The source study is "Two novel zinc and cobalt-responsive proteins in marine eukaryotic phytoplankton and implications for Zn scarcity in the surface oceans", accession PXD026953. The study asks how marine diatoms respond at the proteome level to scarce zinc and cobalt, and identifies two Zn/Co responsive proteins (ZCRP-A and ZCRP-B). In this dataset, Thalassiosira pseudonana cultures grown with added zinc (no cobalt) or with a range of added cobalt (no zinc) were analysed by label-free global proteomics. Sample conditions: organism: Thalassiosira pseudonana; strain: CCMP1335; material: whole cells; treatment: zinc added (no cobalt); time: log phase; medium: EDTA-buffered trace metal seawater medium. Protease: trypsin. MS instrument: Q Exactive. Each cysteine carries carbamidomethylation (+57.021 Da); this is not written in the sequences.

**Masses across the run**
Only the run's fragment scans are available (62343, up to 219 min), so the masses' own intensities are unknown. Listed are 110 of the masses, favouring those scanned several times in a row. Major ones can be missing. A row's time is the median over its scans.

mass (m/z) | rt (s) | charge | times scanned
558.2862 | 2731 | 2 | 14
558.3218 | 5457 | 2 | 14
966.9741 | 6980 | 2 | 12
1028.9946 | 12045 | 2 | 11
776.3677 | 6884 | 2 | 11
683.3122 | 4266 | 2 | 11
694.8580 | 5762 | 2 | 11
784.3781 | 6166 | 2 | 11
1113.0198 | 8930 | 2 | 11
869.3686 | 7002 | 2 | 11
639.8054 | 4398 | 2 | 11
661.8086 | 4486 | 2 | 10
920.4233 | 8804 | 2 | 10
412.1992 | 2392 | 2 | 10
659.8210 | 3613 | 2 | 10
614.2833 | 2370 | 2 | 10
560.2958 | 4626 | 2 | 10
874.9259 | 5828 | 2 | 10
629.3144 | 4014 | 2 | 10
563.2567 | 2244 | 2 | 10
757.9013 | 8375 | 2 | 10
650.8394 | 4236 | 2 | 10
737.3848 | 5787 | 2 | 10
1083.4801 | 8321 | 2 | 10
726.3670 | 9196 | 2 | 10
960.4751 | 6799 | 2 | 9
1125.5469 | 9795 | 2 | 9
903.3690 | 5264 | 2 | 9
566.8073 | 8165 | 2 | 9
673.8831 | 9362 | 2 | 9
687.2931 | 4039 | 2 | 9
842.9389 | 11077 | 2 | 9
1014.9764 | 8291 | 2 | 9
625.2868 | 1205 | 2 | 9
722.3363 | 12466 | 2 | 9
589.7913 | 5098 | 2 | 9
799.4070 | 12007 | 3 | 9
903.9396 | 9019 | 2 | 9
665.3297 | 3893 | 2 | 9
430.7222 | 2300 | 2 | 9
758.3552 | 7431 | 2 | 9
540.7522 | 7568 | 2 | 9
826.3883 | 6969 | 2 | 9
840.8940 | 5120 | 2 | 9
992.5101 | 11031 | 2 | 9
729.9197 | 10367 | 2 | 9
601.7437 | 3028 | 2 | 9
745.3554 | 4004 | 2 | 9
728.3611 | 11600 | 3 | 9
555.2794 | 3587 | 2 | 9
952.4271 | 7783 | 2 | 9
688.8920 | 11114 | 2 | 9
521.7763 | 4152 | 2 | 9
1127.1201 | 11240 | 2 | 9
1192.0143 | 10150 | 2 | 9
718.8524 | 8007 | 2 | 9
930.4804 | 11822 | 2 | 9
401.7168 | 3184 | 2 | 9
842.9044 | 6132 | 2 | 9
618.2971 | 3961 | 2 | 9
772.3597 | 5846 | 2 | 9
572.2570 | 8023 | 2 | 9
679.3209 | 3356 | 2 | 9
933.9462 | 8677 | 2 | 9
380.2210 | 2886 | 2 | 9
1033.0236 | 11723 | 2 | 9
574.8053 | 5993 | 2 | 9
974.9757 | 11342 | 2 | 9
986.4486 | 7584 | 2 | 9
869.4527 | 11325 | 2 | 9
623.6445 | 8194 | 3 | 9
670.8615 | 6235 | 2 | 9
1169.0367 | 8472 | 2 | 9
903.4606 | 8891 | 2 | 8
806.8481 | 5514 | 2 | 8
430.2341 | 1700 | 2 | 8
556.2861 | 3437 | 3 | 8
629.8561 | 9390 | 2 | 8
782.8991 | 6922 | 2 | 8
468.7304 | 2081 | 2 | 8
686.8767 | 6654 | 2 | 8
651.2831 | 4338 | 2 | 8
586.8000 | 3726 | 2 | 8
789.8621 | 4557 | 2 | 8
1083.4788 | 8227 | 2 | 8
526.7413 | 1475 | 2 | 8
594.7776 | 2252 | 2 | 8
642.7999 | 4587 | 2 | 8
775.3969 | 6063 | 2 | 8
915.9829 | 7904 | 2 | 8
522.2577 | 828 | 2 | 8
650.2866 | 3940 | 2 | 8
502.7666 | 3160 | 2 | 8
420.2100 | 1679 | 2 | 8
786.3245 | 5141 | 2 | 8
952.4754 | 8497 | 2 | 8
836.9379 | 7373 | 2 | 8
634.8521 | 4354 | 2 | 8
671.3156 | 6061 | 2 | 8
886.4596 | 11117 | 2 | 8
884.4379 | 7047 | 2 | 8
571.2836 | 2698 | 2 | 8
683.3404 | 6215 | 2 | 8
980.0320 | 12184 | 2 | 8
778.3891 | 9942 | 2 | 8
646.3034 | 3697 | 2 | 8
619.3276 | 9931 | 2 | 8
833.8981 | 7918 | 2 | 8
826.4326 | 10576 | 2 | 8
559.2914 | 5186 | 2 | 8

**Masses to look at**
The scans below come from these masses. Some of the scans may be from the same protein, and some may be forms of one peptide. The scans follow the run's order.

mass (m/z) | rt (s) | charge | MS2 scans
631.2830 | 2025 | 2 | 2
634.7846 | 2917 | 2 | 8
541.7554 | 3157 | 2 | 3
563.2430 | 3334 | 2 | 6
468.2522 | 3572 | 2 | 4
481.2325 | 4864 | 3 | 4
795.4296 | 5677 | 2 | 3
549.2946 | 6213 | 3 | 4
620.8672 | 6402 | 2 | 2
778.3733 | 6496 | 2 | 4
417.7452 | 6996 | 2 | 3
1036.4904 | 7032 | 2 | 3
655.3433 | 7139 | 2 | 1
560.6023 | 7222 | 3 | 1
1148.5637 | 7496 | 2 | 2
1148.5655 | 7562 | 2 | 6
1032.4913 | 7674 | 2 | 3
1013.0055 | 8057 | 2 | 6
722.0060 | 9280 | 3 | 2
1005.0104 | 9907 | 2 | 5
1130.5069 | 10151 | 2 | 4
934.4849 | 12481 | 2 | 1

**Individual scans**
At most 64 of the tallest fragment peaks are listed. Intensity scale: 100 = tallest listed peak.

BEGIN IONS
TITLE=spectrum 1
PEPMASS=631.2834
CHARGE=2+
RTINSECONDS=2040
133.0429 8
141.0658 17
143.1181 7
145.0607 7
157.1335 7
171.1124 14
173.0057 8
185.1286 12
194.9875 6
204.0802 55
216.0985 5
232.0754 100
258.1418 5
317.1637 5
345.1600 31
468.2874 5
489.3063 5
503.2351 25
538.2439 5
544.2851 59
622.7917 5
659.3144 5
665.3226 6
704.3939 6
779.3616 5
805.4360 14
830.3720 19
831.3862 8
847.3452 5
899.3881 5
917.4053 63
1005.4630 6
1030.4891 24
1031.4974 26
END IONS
Identified fragments: 544.2851 [y5], 659.3144 [y6], 830.3720 [y8], 917.4053 [y9], 1030.4891 [y10], 232.0754 [b2], 345.1600 [b3], 899.3881 [y9-H2O], 133.0429 [a1], 204.0802 [a2], 317.1637 [a3], 145.0607 [internal-SG], 157.1335 [internal-AI-CO], 185.1286 [internal-AI], 216.0985 [internal-NT], 1031.4974 [y10 M+1]
Candidates:
  CAISGNDPNTGR (confidence 0.90)
Source protein: Arginine biosynthesis bifunctional protein ArgJ, mitochondrial (THAPSDRAFT_2779, B8BVB6, Thalassiosira pseudonana)

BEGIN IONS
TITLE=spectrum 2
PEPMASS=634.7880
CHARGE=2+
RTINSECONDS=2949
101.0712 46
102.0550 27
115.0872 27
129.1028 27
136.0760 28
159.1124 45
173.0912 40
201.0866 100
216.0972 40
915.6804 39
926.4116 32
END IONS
Identified fragments: 926.4116 [y8], 201.0866 [b2], 129.1028 [y1-H2O], 173.0912 [a2], 102.0550 [immonium E], 136.0760 [immonium Y]
Candidates:
  AEAAESEAAEYK (confidence 0.60)
Source protein: Uncharacterized protein (THAPSDRAFT_21058, B8BSB4, Thalassiosira pseudonana), if the peptide is right

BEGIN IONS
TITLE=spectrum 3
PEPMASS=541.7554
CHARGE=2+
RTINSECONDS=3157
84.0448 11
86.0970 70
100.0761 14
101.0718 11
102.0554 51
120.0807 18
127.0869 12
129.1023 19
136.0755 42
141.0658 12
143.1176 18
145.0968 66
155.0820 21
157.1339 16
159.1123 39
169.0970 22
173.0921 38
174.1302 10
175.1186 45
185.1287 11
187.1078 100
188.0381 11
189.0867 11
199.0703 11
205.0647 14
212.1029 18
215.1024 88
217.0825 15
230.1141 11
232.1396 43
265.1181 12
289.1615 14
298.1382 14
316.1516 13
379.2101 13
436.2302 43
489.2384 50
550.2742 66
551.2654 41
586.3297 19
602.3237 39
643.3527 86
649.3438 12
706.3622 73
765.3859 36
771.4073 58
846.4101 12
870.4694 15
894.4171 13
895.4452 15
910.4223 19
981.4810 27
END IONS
Identified fragments: 175.1186 [y1], 232.1396 [y2], 379.2101 [y3], 436.2302 [y4], 550.2742 [y5], 649.3438 [y6], 706.3622 [y7], 910.4223 [y9], 173.0921 [b2], 230.1141 [b3], 155.0820 [b2-H2O], 212.1029 [b3-H2O], 145.0968 [a2], 120.0807 [immonium F]
Candidates:
  ATGM(ox)GVNGFGR (confidence 0.99)
Source protein: Glyceraldehyde-3-phosphate dehydrogenase (GAPD1, B8BQU2, Thalassiosira pseudonana)

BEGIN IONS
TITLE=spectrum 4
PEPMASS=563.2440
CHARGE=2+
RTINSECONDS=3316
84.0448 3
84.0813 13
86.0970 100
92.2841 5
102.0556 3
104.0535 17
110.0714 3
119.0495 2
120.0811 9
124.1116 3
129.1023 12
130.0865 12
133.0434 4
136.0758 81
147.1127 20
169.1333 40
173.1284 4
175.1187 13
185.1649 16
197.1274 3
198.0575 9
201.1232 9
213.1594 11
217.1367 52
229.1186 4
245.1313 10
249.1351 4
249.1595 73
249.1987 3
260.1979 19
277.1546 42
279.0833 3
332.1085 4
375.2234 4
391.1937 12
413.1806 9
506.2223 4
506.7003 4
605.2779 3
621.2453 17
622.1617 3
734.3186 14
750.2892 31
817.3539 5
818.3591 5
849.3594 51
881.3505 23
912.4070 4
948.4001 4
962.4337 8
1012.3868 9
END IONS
Identified fragments: 147.1127 [y1], 260.1979 [y2], 375.2234 [y3], 605.2779 [y5], 734.3186 [y6], 881.3505 [y7], 1012.3868 [y8], 506.7003 [y8²⁺], 245.1313 [b2], 129.1023 [y1-H2O], 130.0865 [y1-NH3], 817.3539 [y7-CH4SO], 948.4001 [y8-CH4SO], 217.1367 [a2], 84.0448 [immonium E-H2O], 84.0813 [immonium K-NH3], 86.0970 [immonium L/I], 102.0556 [immonium E], 104.0535 [immonium M], 818.3591 [y7-CH4SO M+1]
Candidates:
  IMM(ox)EDDDIK (confidence 0.99)
Source protein: Glyceraldehyde-3-phosphate dehydrogenase (GAPD1, B8BQU2, Thalassiosira pseudonana)

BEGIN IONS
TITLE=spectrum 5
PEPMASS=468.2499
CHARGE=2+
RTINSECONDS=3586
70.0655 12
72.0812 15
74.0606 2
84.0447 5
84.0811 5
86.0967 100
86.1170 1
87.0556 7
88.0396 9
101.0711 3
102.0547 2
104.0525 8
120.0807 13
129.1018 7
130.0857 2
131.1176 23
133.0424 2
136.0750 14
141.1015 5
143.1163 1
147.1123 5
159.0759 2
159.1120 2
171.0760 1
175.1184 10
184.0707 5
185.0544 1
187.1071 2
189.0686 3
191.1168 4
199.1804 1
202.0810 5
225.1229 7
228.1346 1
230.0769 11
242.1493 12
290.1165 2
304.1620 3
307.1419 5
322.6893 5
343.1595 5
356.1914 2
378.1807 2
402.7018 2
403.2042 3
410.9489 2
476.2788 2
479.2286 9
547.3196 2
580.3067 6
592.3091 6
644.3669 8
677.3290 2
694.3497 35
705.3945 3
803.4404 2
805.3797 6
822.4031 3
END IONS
Identified fragments: 175.1184 [y1], 304.1620 [y2], 580.3067 [y4], 694.3497 [y5], 822.4031 [y6], 242.1493 [b2], 356.1914 [b3], 677.3290 [y5-NH3], 805.3797 [y6-NH3], 402.7018 [y6-H2O²⁺], 225.1229 [b2-NH3], 228.1346 [internal-NL], 84.0447 [immonium E-H2O], 86.0967 [immonium L/I], 87.0556 [immonium N], 101.0711 [immonium Q], 102.0547 [immonium E], 136.0750 [immonium Y]
Candidates:
  LQNLYER (confidence 0.75)
Source protein: 40S ribosomal protein S6 (RS6, B8CCL8, Thalassiosira pseudonana), if the peptide is right
Probable second peptide in the scan: MGTPALTSR (2+), giving 189.0686 [b2], 290.1165 [b3], 476.2788 [y4], 547.3196 [y5], 644.3669 [y6]

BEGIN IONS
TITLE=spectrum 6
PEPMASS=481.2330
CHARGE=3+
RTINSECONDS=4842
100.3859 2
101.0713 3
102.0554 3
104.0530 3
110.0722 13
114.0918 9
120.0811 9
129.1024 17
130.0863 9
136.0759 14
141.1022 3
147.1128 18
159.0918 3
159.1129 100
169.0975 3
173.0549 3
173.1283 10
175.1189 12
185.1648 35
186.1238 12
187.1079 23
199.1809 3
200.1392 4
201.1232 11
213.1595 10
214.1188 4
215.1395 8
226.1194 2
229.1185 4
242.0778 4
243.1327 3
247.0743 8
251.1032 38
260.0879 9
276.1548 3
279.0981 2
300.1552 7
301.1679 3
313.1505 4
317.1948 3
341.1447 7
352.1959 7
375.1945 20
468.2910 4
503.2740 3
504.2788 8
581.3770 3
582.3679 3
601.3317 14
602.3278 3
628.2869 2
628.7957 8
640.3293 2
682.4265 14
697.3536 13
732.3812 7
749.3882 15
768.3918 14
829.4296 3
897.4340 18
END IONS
Identified fragments: 175.1189 [y1], 317.1948 [y3], 503.2740 [y4], 640.3293 [y5], 697.3536 [y6], 768.3918 [y7], 897.4340 [y8], 187.1079 [b2], 169.0975 [b2-H2O], 226.1194 [b3-H2O], 341.1447 [b4-H2O], 159.1129 [a2], 242.0778 [internal-GDS-H2O], 260.0879 [internal-GDS], 300.1552 [internal-VEA], 102.0554 [immonium E], 110.0722 [immonium H], 159.0918 [immonium W]
Candidates:
  SVGDSVEAGHWAAR (confidence 0.99)
Source protein: Adenosine kinase (AK2, B8C871, Thalassiosira pseudonana)

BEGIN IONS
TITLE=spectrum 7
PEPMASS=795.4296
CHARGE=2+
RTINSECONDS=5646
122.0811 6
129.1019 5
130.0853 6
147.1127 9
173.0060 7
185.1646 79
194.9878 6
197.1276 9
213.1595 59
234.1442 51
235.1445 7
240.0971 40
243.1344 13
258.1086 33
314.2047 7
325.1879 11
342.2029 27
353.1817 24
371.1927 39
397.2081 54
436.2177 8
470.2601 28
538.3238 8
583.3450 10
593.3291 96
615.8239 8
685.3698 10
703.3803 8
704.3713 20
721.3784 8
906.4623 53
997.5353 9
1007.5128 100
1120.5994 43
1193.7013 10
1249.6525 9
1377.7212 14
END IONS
Identified fragments: 147.1127 [y1], 234.1442 [y2], 397.2081 [y3], 593.3291 [y5], 906.4623 [y8], 1007.5128 [y9], 1120.5994 [y10], 213.1595 [b2], 342.2029 [b3], 470.2601 [b4], 583.3450 [b5], 997.5353 [b9], 129.1019 [y1-H2O], 130.0853 [y1-NH3], 703.3803 [y6-H2O], 615.8239 [y11-H2O²⁺], 185.1646 [a2], 314.2047 [a3], 197.1276 [internal-PV], 240.0971 [internal-EQ-H2O], 243.1344 [internal-LE], 258.1086 [internal-EQ], 325.1879 [internal-QPV], 353.1817 [internal-LEQ-H2O], 371.1927 [internal-LEQ]
Candidates:
  VLEQLTGQQPVYSK (confidence 0.99)
Source protein: 50S ribosomal protein L5, chloroplastic (RL11A, B8BZ86, Thalassiosira pseudonana)

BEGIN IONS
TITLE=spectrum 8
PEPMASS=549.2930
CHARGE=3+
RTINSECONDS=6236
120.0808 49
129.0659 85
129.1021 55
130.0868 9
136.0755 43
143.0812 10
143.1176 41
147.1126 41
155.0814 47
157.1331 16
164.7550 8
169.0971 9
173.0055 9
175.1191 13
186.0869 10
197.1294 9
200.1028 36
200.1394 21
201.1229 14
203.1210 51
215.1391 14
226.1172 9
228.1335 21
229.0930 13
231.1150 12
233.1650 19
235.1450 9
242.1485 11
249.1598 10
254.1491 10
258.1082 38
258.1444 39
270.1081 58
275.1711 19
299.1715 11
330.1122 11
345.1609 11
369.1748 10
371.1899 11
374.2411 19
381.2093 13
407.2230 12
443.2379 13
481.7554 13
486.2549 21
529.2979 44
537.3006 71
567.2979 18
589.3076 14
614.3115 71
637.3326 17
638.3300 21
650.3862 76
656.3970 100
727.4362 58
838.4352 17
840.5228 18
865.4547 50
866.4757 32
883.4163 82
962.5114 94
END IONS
Identified fragments: 147.1126 [y1], 381.2093 [y3], 589.3076 [y5], 865.4547 [y7], 962.5114 [y8], 481.7554 [y8²⁺], 129.0659 [b2], 200.1028 [b3], 129.1021 [y1-H2O], 130.0868 [y1-NH3], 200.1394 [y2-H2O], 201.1229 [y2-NH3], 136.0755 [immonium Y]
Candidates:
  AGAAANNLPLYAHYAK isolated at M+1 (confidence 0.85)
Source protein: phosphopyruvate hydratase (ENO2, B8C355, Thalassiosira pseudonana)

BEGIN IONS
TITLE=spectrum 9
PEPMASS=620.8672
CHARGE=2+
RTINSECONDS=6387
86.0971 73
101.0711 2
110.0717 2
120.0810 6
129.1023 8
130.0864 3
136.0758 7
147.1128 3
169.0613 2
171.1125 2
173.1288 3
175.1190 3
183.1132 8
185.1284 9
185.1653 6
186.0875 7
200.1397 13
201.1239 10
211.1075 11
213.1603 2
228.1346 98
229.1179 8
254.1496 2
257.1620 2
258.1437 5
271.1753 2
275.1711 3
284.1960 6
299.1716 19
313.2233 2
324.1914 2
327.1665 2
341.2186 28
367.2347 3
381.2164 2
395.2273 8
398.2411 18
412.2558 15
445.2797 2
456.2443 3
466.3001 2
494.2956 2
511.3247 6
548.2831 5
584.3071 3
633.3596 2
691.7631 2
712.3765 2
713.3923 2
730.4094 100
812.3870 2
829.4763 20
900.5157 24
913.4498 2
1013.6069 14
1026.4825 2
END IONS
Identified fragments: 147.1128 [y1], 275.1711 [y2], 445.2797 [y4], 633.3596 [y6], 730.4094 [y7], 829.4763 [y8], 900.5157 [y9], 1013.6069 [y10], 228.1346 [b2], 341.2186 [b3], 412.2558 [b4], 511.3247 [b5], 129.1023 [y1-H2O], 130.0864 [y1-NH3], 257.1620 [y2-H2O], 258.1437 [y2-NH3], 211.1075 [b2-NH3], 324.1914 [b3-NH3], 395.2273 [b4-NH3], 494.2956 [b5-NH3], 200.1397 [a2], 313.2233 [a3], 171.1125 [internal-AV], 185.1284 [internal-IA], 284.1960 [internal-IAV], 299.1716 [internal-NIA], 398.2411 [internal-NIAV], 456.2443 [internal-PSTGL], 584.3071 [internal-PSTGLQ], 86.0971 [immonium L/I], 101.0711 [immonium Q]
Candidates:
  INIAVPSTGLQK (confidence 0.99)
Source protein: 40S ribosomal protein S6 (RS6, B8CCL8, Thalassiosira pseudonana)

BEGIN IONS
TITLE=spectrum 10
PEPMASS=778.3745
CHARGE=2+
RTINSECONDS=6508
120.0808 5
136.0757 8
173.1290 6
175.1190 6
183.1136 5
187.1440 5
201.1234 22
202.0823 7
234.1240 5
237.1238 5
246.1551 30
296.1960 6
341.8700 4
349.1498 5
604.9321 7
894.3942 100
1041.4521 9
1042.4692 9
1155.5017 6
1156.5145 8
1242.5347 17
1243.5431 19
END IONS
Identified fragments: 175.1190 [y1], 246.1551 [y2], 894.3942 [y8], 1041.4521 [y9], 1155.5017 [y10], 1242.5347 [y11], 201.1234 [b2], 183.1136 [b2-H2O], 296.1960 [b3-H2O], 173.1290 [a2], 202.0823 [internal-SN], 349.1498 [internal-SNF], 120.0808 [immonium F], 136.0757 [immonium Y], 1156.5145 [y10 M+1], 1243.5431 [y11 M+1]
Candidates:
  VTISNFPGSEYDAR (confidence 0.99)
Source protein: Arginine biosynthesis bifunctional protein ArgJ, mitochondrial (THAPSDRAFT_2779, B8BVB6, Thalassiosira pseudonana)

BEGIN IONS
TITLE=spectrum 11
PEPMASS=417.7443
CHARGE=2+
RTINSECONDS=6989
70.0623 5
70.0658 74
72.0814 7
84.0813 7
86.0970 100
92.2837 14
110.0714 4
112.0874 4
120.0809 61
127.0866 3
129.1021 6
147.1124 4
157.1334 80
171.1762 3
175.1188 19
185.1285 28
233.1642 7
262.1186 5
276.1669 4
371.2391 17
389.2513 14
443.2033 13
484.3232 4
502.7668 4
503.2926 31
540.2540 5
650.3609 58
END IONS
Identified fragments: 175.1188 [y1], 276.1669 [y2], 389.2513 [y3], 503.2926 [y4], 650.3609 [y5], 185.1285 [b2], 371.2391 [y3-H2O], 157.1334 [a2], 262.1186 [internal-FN], 86.0970 [immonium L/I], 112.0874 [immonium R-NH3], 120.0809 [immonium F]
Candidates:
  ALFNLTR (confidence 0.90)
Source protein: 40S ribosomal protein S6 (RS6, B8CCL8, Thalassiosira pseudonana)

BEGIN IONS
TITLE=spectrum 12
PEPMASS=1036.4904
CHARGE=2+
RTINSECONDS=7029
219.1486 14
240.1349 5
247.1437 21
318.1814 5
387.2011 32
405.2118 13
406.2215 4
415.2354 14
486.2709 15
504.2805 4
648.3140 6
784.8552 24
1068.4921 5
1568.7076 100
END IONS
Identified fragments: 648.3140 [y5], 1068.4921 [y9], 1568.7076 [y15], 784.8552 [y15²⁺], 247.1437 [b2], 318.1814 [b3], 405.2118 [b4], 504.2805 [b5], 387.2011 [b4-H2O], 486.2709 [b5-H2O], 219.1486 [a2]
Candidates:
  FVASVPSGASTGAYEACELR (confidence 0.90)
Source protein: phosphopyruvate hydratase (ENO2, B8C355, Thalassiosira pseudonana)

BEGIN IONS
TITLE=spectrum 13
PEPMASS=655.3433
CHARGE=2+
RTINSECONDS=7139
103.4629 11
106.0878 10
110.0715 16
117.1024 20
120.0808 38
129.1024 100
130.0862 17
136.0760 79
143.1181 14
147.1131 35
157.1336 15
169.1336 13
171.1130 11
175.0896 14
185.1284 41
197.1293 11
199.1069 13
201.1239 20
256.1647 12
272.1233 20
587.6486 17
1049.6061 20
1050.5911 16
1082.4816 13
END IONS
Identified fragments: -
Candidates: none found

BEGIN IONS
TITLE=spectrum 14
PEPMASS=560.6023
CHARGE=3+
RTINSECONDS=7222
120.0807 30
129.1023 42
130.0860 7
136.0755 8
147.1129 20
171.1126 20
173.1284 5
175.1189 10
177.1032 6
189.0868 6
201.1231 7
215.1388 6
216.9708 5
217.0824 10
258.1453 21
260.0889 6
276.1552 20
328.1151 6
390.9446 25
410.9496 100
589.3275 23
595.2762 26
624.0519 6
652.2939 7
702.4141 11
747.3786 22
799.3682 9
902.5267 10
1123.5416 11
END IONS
Identified fragments: -
Candidates: none found

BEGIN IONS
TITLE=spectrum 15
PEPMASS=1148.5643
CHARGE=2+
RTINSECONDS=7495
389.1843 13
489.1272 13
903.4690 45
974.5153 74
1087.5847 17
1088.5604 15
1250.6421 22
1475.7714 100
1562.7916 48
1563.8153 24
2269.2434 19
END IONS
Identified fragments: 903.4690 [y9], 974.5153 [y10], 1087.5847 [y11], 1250.6421 [y12], 1475.7714 [y14], 1562.7916 [y15], 389.1843 [internal-PQY]
Candidates:
  ELVDNYSPQYIAGGATQNSIR (confidence 0.90)
Source protein: Adenosine kinase (AK2, B8C871, Thalassiosira pseudonana)

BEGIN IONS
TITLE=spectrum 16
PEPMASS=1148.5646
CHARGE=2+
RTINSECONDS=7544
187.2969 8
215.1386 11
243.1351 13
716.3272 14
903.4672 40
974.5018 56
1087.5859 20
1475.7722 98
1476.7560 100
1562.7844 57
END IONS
The same precursor as scan 15. The peaks in common include scan 15's y9, y10, y11, y14 and y15.
Identified fragments: 903.4672 [y9], 974.5018 [y10], 1087.5859 [y11], 1475.7722 [y14], 1562.7844 [y15], 243.1351 [b2], 716.3272 [b6-H2O], 215.1386 [a2]
Candidates:
  ELVDNYSPQYIAGGATQNSIR (confidence 0.90)
Source protein: Adenosine kinase (AK2, B8C871, Thalassiosira pseudonana)

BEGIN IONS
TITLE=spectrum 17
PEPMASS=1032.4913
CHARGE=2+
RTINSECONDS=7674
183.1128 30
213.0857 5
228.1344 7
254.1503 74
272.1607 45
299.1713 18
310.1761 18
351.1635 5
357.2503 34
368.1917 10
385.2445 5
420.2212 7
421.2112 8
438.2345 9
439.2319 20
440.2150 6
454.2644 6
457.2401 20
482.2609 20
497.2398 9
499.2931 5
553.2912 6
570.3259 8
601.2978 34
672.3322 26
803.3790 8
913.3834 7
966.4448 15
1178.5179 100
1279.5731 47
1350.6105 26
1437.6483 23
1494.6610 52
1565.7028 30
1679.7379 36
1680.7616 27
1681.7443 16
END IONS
Identified fragments: 310.1761 [y2], 438.2345 [y3], 601.2978 [y4], 672.3322 [y5], 803.3790 [y6], 966.4448 [y7], 1178.5179 [y9], 1279.5731 [y10], 1350.6105 [y11], 1437.6483 [y12], 1494.6610 [y13], 1565.7028 [y14], 1679.7379 [y15], 272.1607 [b3], 385.2445 [b4], 499.2931 [b5], 570.3259 [b6], 421.2112 [y3-NH3], 183.1128 [b2-H2O], 254.1503 [b3-H2O], 482.2609 [b5-NH3], 553.2912 [b6-NH3], 357.2503 [a4], 213.0857 [internal-PD], 228.1344 [internal-IN], 299.1713 [internal-AIN]
Candidates:
  LSAINAGSATPDYMAYQYK (confidence 0.99)
Source protein: Glyceraldehyde-3-phosphate dehydrogenase (GAPD1, B8BQU2, Thalassiosira pseudonana)

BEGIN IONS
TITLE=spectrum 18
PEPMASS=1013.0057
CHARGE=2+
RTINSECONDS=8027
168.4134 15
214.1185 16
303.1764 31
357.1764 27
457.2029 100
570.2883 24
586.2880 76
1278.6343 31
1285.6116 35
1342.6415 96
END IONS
Identified fragments: 303.1764 [y2], 586.2880 [y5], 1285.6116 [y12], 1342.6415 [y13], 214.1185 [b2], 457.2029 [b4], 570.2883 [b5], 1278.6343 [y13-CH4SO], 357.1764 [internal-NEI]
Candidates:
  NVNEILGPAVIGM(ox)DPADQR (confidence 0.90)
Source protein: phosphopyruvate hydratase (ENO2, B8C355, Thalassiosira pseudonana)

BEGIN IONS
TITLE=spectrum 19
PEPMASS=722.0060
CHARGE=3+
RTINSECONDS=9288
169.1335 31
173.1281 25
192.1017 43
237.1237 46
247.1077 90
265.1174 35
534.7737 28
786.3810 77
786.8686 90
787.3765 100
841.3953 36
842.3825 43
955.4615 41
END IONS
Identified fragments: 842.3825 [y9], 955.4615 [y10], 786.8686 [y15²⁺], 265.1174 [b2], 247.1077 [b2-H2O], 237.1237 [a2], 787.3765 [y15²⁺ M+1]
Candidates:
  YTMPVPCFNVIN(deam)GGSHAGNK (confidence 0.40)
  YTMPVPCFNVINGGSHAGN(deam)K (confidence 0.10)
Source protein: phosphopyruvate hydratase (ENO2, B8C355, Thalassiosira pseudonana), if the peptide is right

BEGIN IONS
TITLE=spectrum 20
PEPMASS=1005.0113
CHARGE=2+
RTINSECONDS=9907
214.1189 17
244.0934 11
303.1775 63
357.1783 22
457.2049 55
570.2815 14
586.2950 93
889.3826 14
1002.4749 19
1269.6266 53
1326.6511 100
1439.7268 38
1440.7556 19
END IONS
Relative to scan 18, the neutral mass is about 15.99 Da lighter. Shared peaks include scan 18's b2, b4, y2 and y5. Moved by the same mass: scan 18's y12 to 1269.6266, y13 to 1326.6511.
Identified fragments: 303.1775 [y2], 586.2950 [y5], 889.3826 [y8], 1002.4749 [y9], 1269.6266 [y12], 1326.6511 [y13], 1439.7268 [y14], 214.1189 [b2], 457.2049 [b4], 244.0934 [internal-NE], 357.1783 [internal-NEI]
Candidates:
  NVNEILGPAVIGMDPADQR (confidence 0.99)
Source protein: phosphopyruvate hydratase (ENO2, B8C355, Thalassiosira pseudonana)

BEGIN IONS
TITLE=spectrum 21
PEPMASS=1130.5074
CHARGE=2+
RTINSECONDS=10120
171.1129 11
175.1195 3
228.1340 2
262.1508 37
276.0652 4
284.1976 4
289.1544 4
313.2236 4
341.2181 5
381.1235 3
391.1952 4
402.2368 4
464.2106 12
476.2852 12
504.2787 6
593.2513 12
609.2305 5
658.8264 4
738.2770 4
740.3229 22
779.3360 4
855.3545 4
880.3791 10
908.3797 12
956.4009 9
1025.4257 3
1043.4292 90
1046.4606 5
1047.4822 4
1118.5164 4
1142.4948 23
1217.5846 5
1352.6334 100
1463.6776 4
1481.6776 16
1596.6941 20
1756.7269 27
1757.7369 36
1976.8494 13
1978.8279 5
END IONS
Identified fragments: 175.1195 [y1], 262.1508 [y2], 464.2106 [y4], 593.2513 [y5], 740.3229 [y6], 855.3545 [y7], 956.4009 [y8], 1043.4292 [y9], 1142.4948 [y10], 1352.6334 [y12], 1481.6776 [y13], 1596.6941 [y14], 1756.7269 [y15], 171.1129 [b2], 284.1976 [b3], 341.2181 [b4], 504.2787 [b5], 779.3360 [b7], 908.3797 [b8], 1118.5164 [b10], 1217.5846 [b11], 1025.4257 [y9-H2O], 1463.6776 [y13-H2O], 313.2236 [a4], 476.2852 [a5], 276.0652 [internal-CD], 381.1235 [internal-GYC], 1757.7369 [y15 M+1]
Candidates:
  GILGYCDEPLVSTDFESDSR (confidence 0.99)
Source protein: Glyceraldehyde-3-phosphate dehydrogenase (GAPD1, B8BQU2, Thalassiosira pseudonana)

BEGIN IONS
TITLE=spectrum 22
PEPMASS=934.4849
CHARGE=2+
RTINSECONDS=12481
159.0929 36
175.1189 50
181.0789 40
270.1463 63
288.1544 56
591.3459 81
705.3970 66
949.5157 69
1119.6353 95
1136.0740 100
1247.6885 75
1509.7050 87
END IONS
Identified fragments: 591.3459 [y5], 705.3970 [y6], 949.5157 [y8], 1119.6353 [y10], 1247.6885 [y12], 288.1544 [b3], 270.1463 [b3-H2O]
Candidates:
  SSIFDAGAGIMLNPTFVK (confidence 0.90)
Source protein: Glyceraldehyde-3-phosphate dehydrogenase (GAPD1, B8BQU2, Thalassiosira pseudonana)

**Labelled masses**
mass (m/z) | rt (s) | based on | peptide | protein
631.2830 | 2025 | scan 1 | CAISGNDPNTGR | THAPSDRAFT_2779
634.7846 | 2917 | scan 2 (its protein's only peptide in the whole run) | AEAAESEAAEYK (uncertain) | Uncharacterized protein (B8BSB4), if the peptide is right (rests on one peptide)
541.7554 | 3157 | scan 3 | ATGM(ox)GVNGFGR | GAPD1
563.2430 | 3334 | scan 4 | IMM(ox)EDDDIK | GAPD1
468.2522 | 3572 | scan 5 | LQNLYER (uncertain) | RS6, if the peptide is right
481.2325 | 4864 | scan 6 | SVGDSVEAGHWAAR | AK2
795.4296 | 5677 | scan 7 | VLEQLTGQQPVYSK | RL11A
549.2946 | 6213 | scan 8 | AGAAANNLPLYAHYAK isolated at M+1 | ENO2
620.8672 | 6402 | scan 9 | INIAVPSTGLQK | RS6
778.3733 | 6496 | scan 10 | VTISNFPGSEYDAR | THAPSDRAFT_2779
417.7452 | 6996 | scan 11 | ALFNLTR | RS6
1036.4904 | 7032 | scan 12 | FVASVPSGASTGAYEACELR | ENO2
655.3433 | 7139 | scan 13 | no label | -
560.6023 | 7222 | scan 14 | no label | -
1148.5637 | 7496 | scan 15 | ELVDNYSPQYIAGGATQNSIR | AK2
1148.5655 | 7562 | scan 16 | ELVDNYSPQYIAGGATQNSIR | AK2
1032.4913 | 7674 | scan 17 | LSAINAGSATPDYMAYQYK | GAPD1
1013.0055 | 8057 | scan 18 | NVNEILGPAVIGM(ox)DPADQR | ENO2
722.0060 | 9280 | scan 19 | YTMPVPCFNVIN(deam)GGSHAGNK (only a guess) | ENO2, if the peptide is right
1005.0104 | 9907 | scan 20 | NVNEILGPAVIGMDPADQR | ENO2
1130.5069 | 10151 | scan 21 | GILGYCDEPLVSTDFESDSR | GAPD1
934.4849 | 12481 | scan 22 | SSIFDAGAGIMLNPTFVK | GAPD1

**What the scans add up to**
- Scans 1 and 10: 2 peptides of Arginine biosynthesis bifunctional protein ArgJ, mitochondrial (THAPSDRAFT_2779, B8BVB6, Thalassiosira pseudonana). These scans cover residues 348-361 and 375-386 of its 488 residues.
- Scans 3, 4, 17, 21 and 22: 5 peptides of Glyceraldehyde-3-phosphate dehydrogenase (GAPD1, B8BQU2, Thalassiosira pseudonana). These scans cover residues 37-47, 55-82 and 307-344 of its 375 residues.
- Scans 6, 15 and 16: 2 peptides of Adenosine kinase (AK2, B8C871, Thalassiosira pseudonana). These scans cover residues 42-62 and 306-319 of its 337 residues.
- Scans 8, 12, 18 and 20: 3 peptides of phosphopyruvate hydratase (ENO2, B8C355, Thalassiosira pseudonana). These scans cover residues 32-51, 68-86 and 119-134 of its 436 residues. Scan 19 may belong here too.
- Scans 9 and 11: 2 peptides of 40S ribosomal protein S6 (RS6, B8CCL8, Thalassiosira pseudonana). These scans cover residues 3-14 and 143-149 of its 243 residues. Scan 5 may belong here too.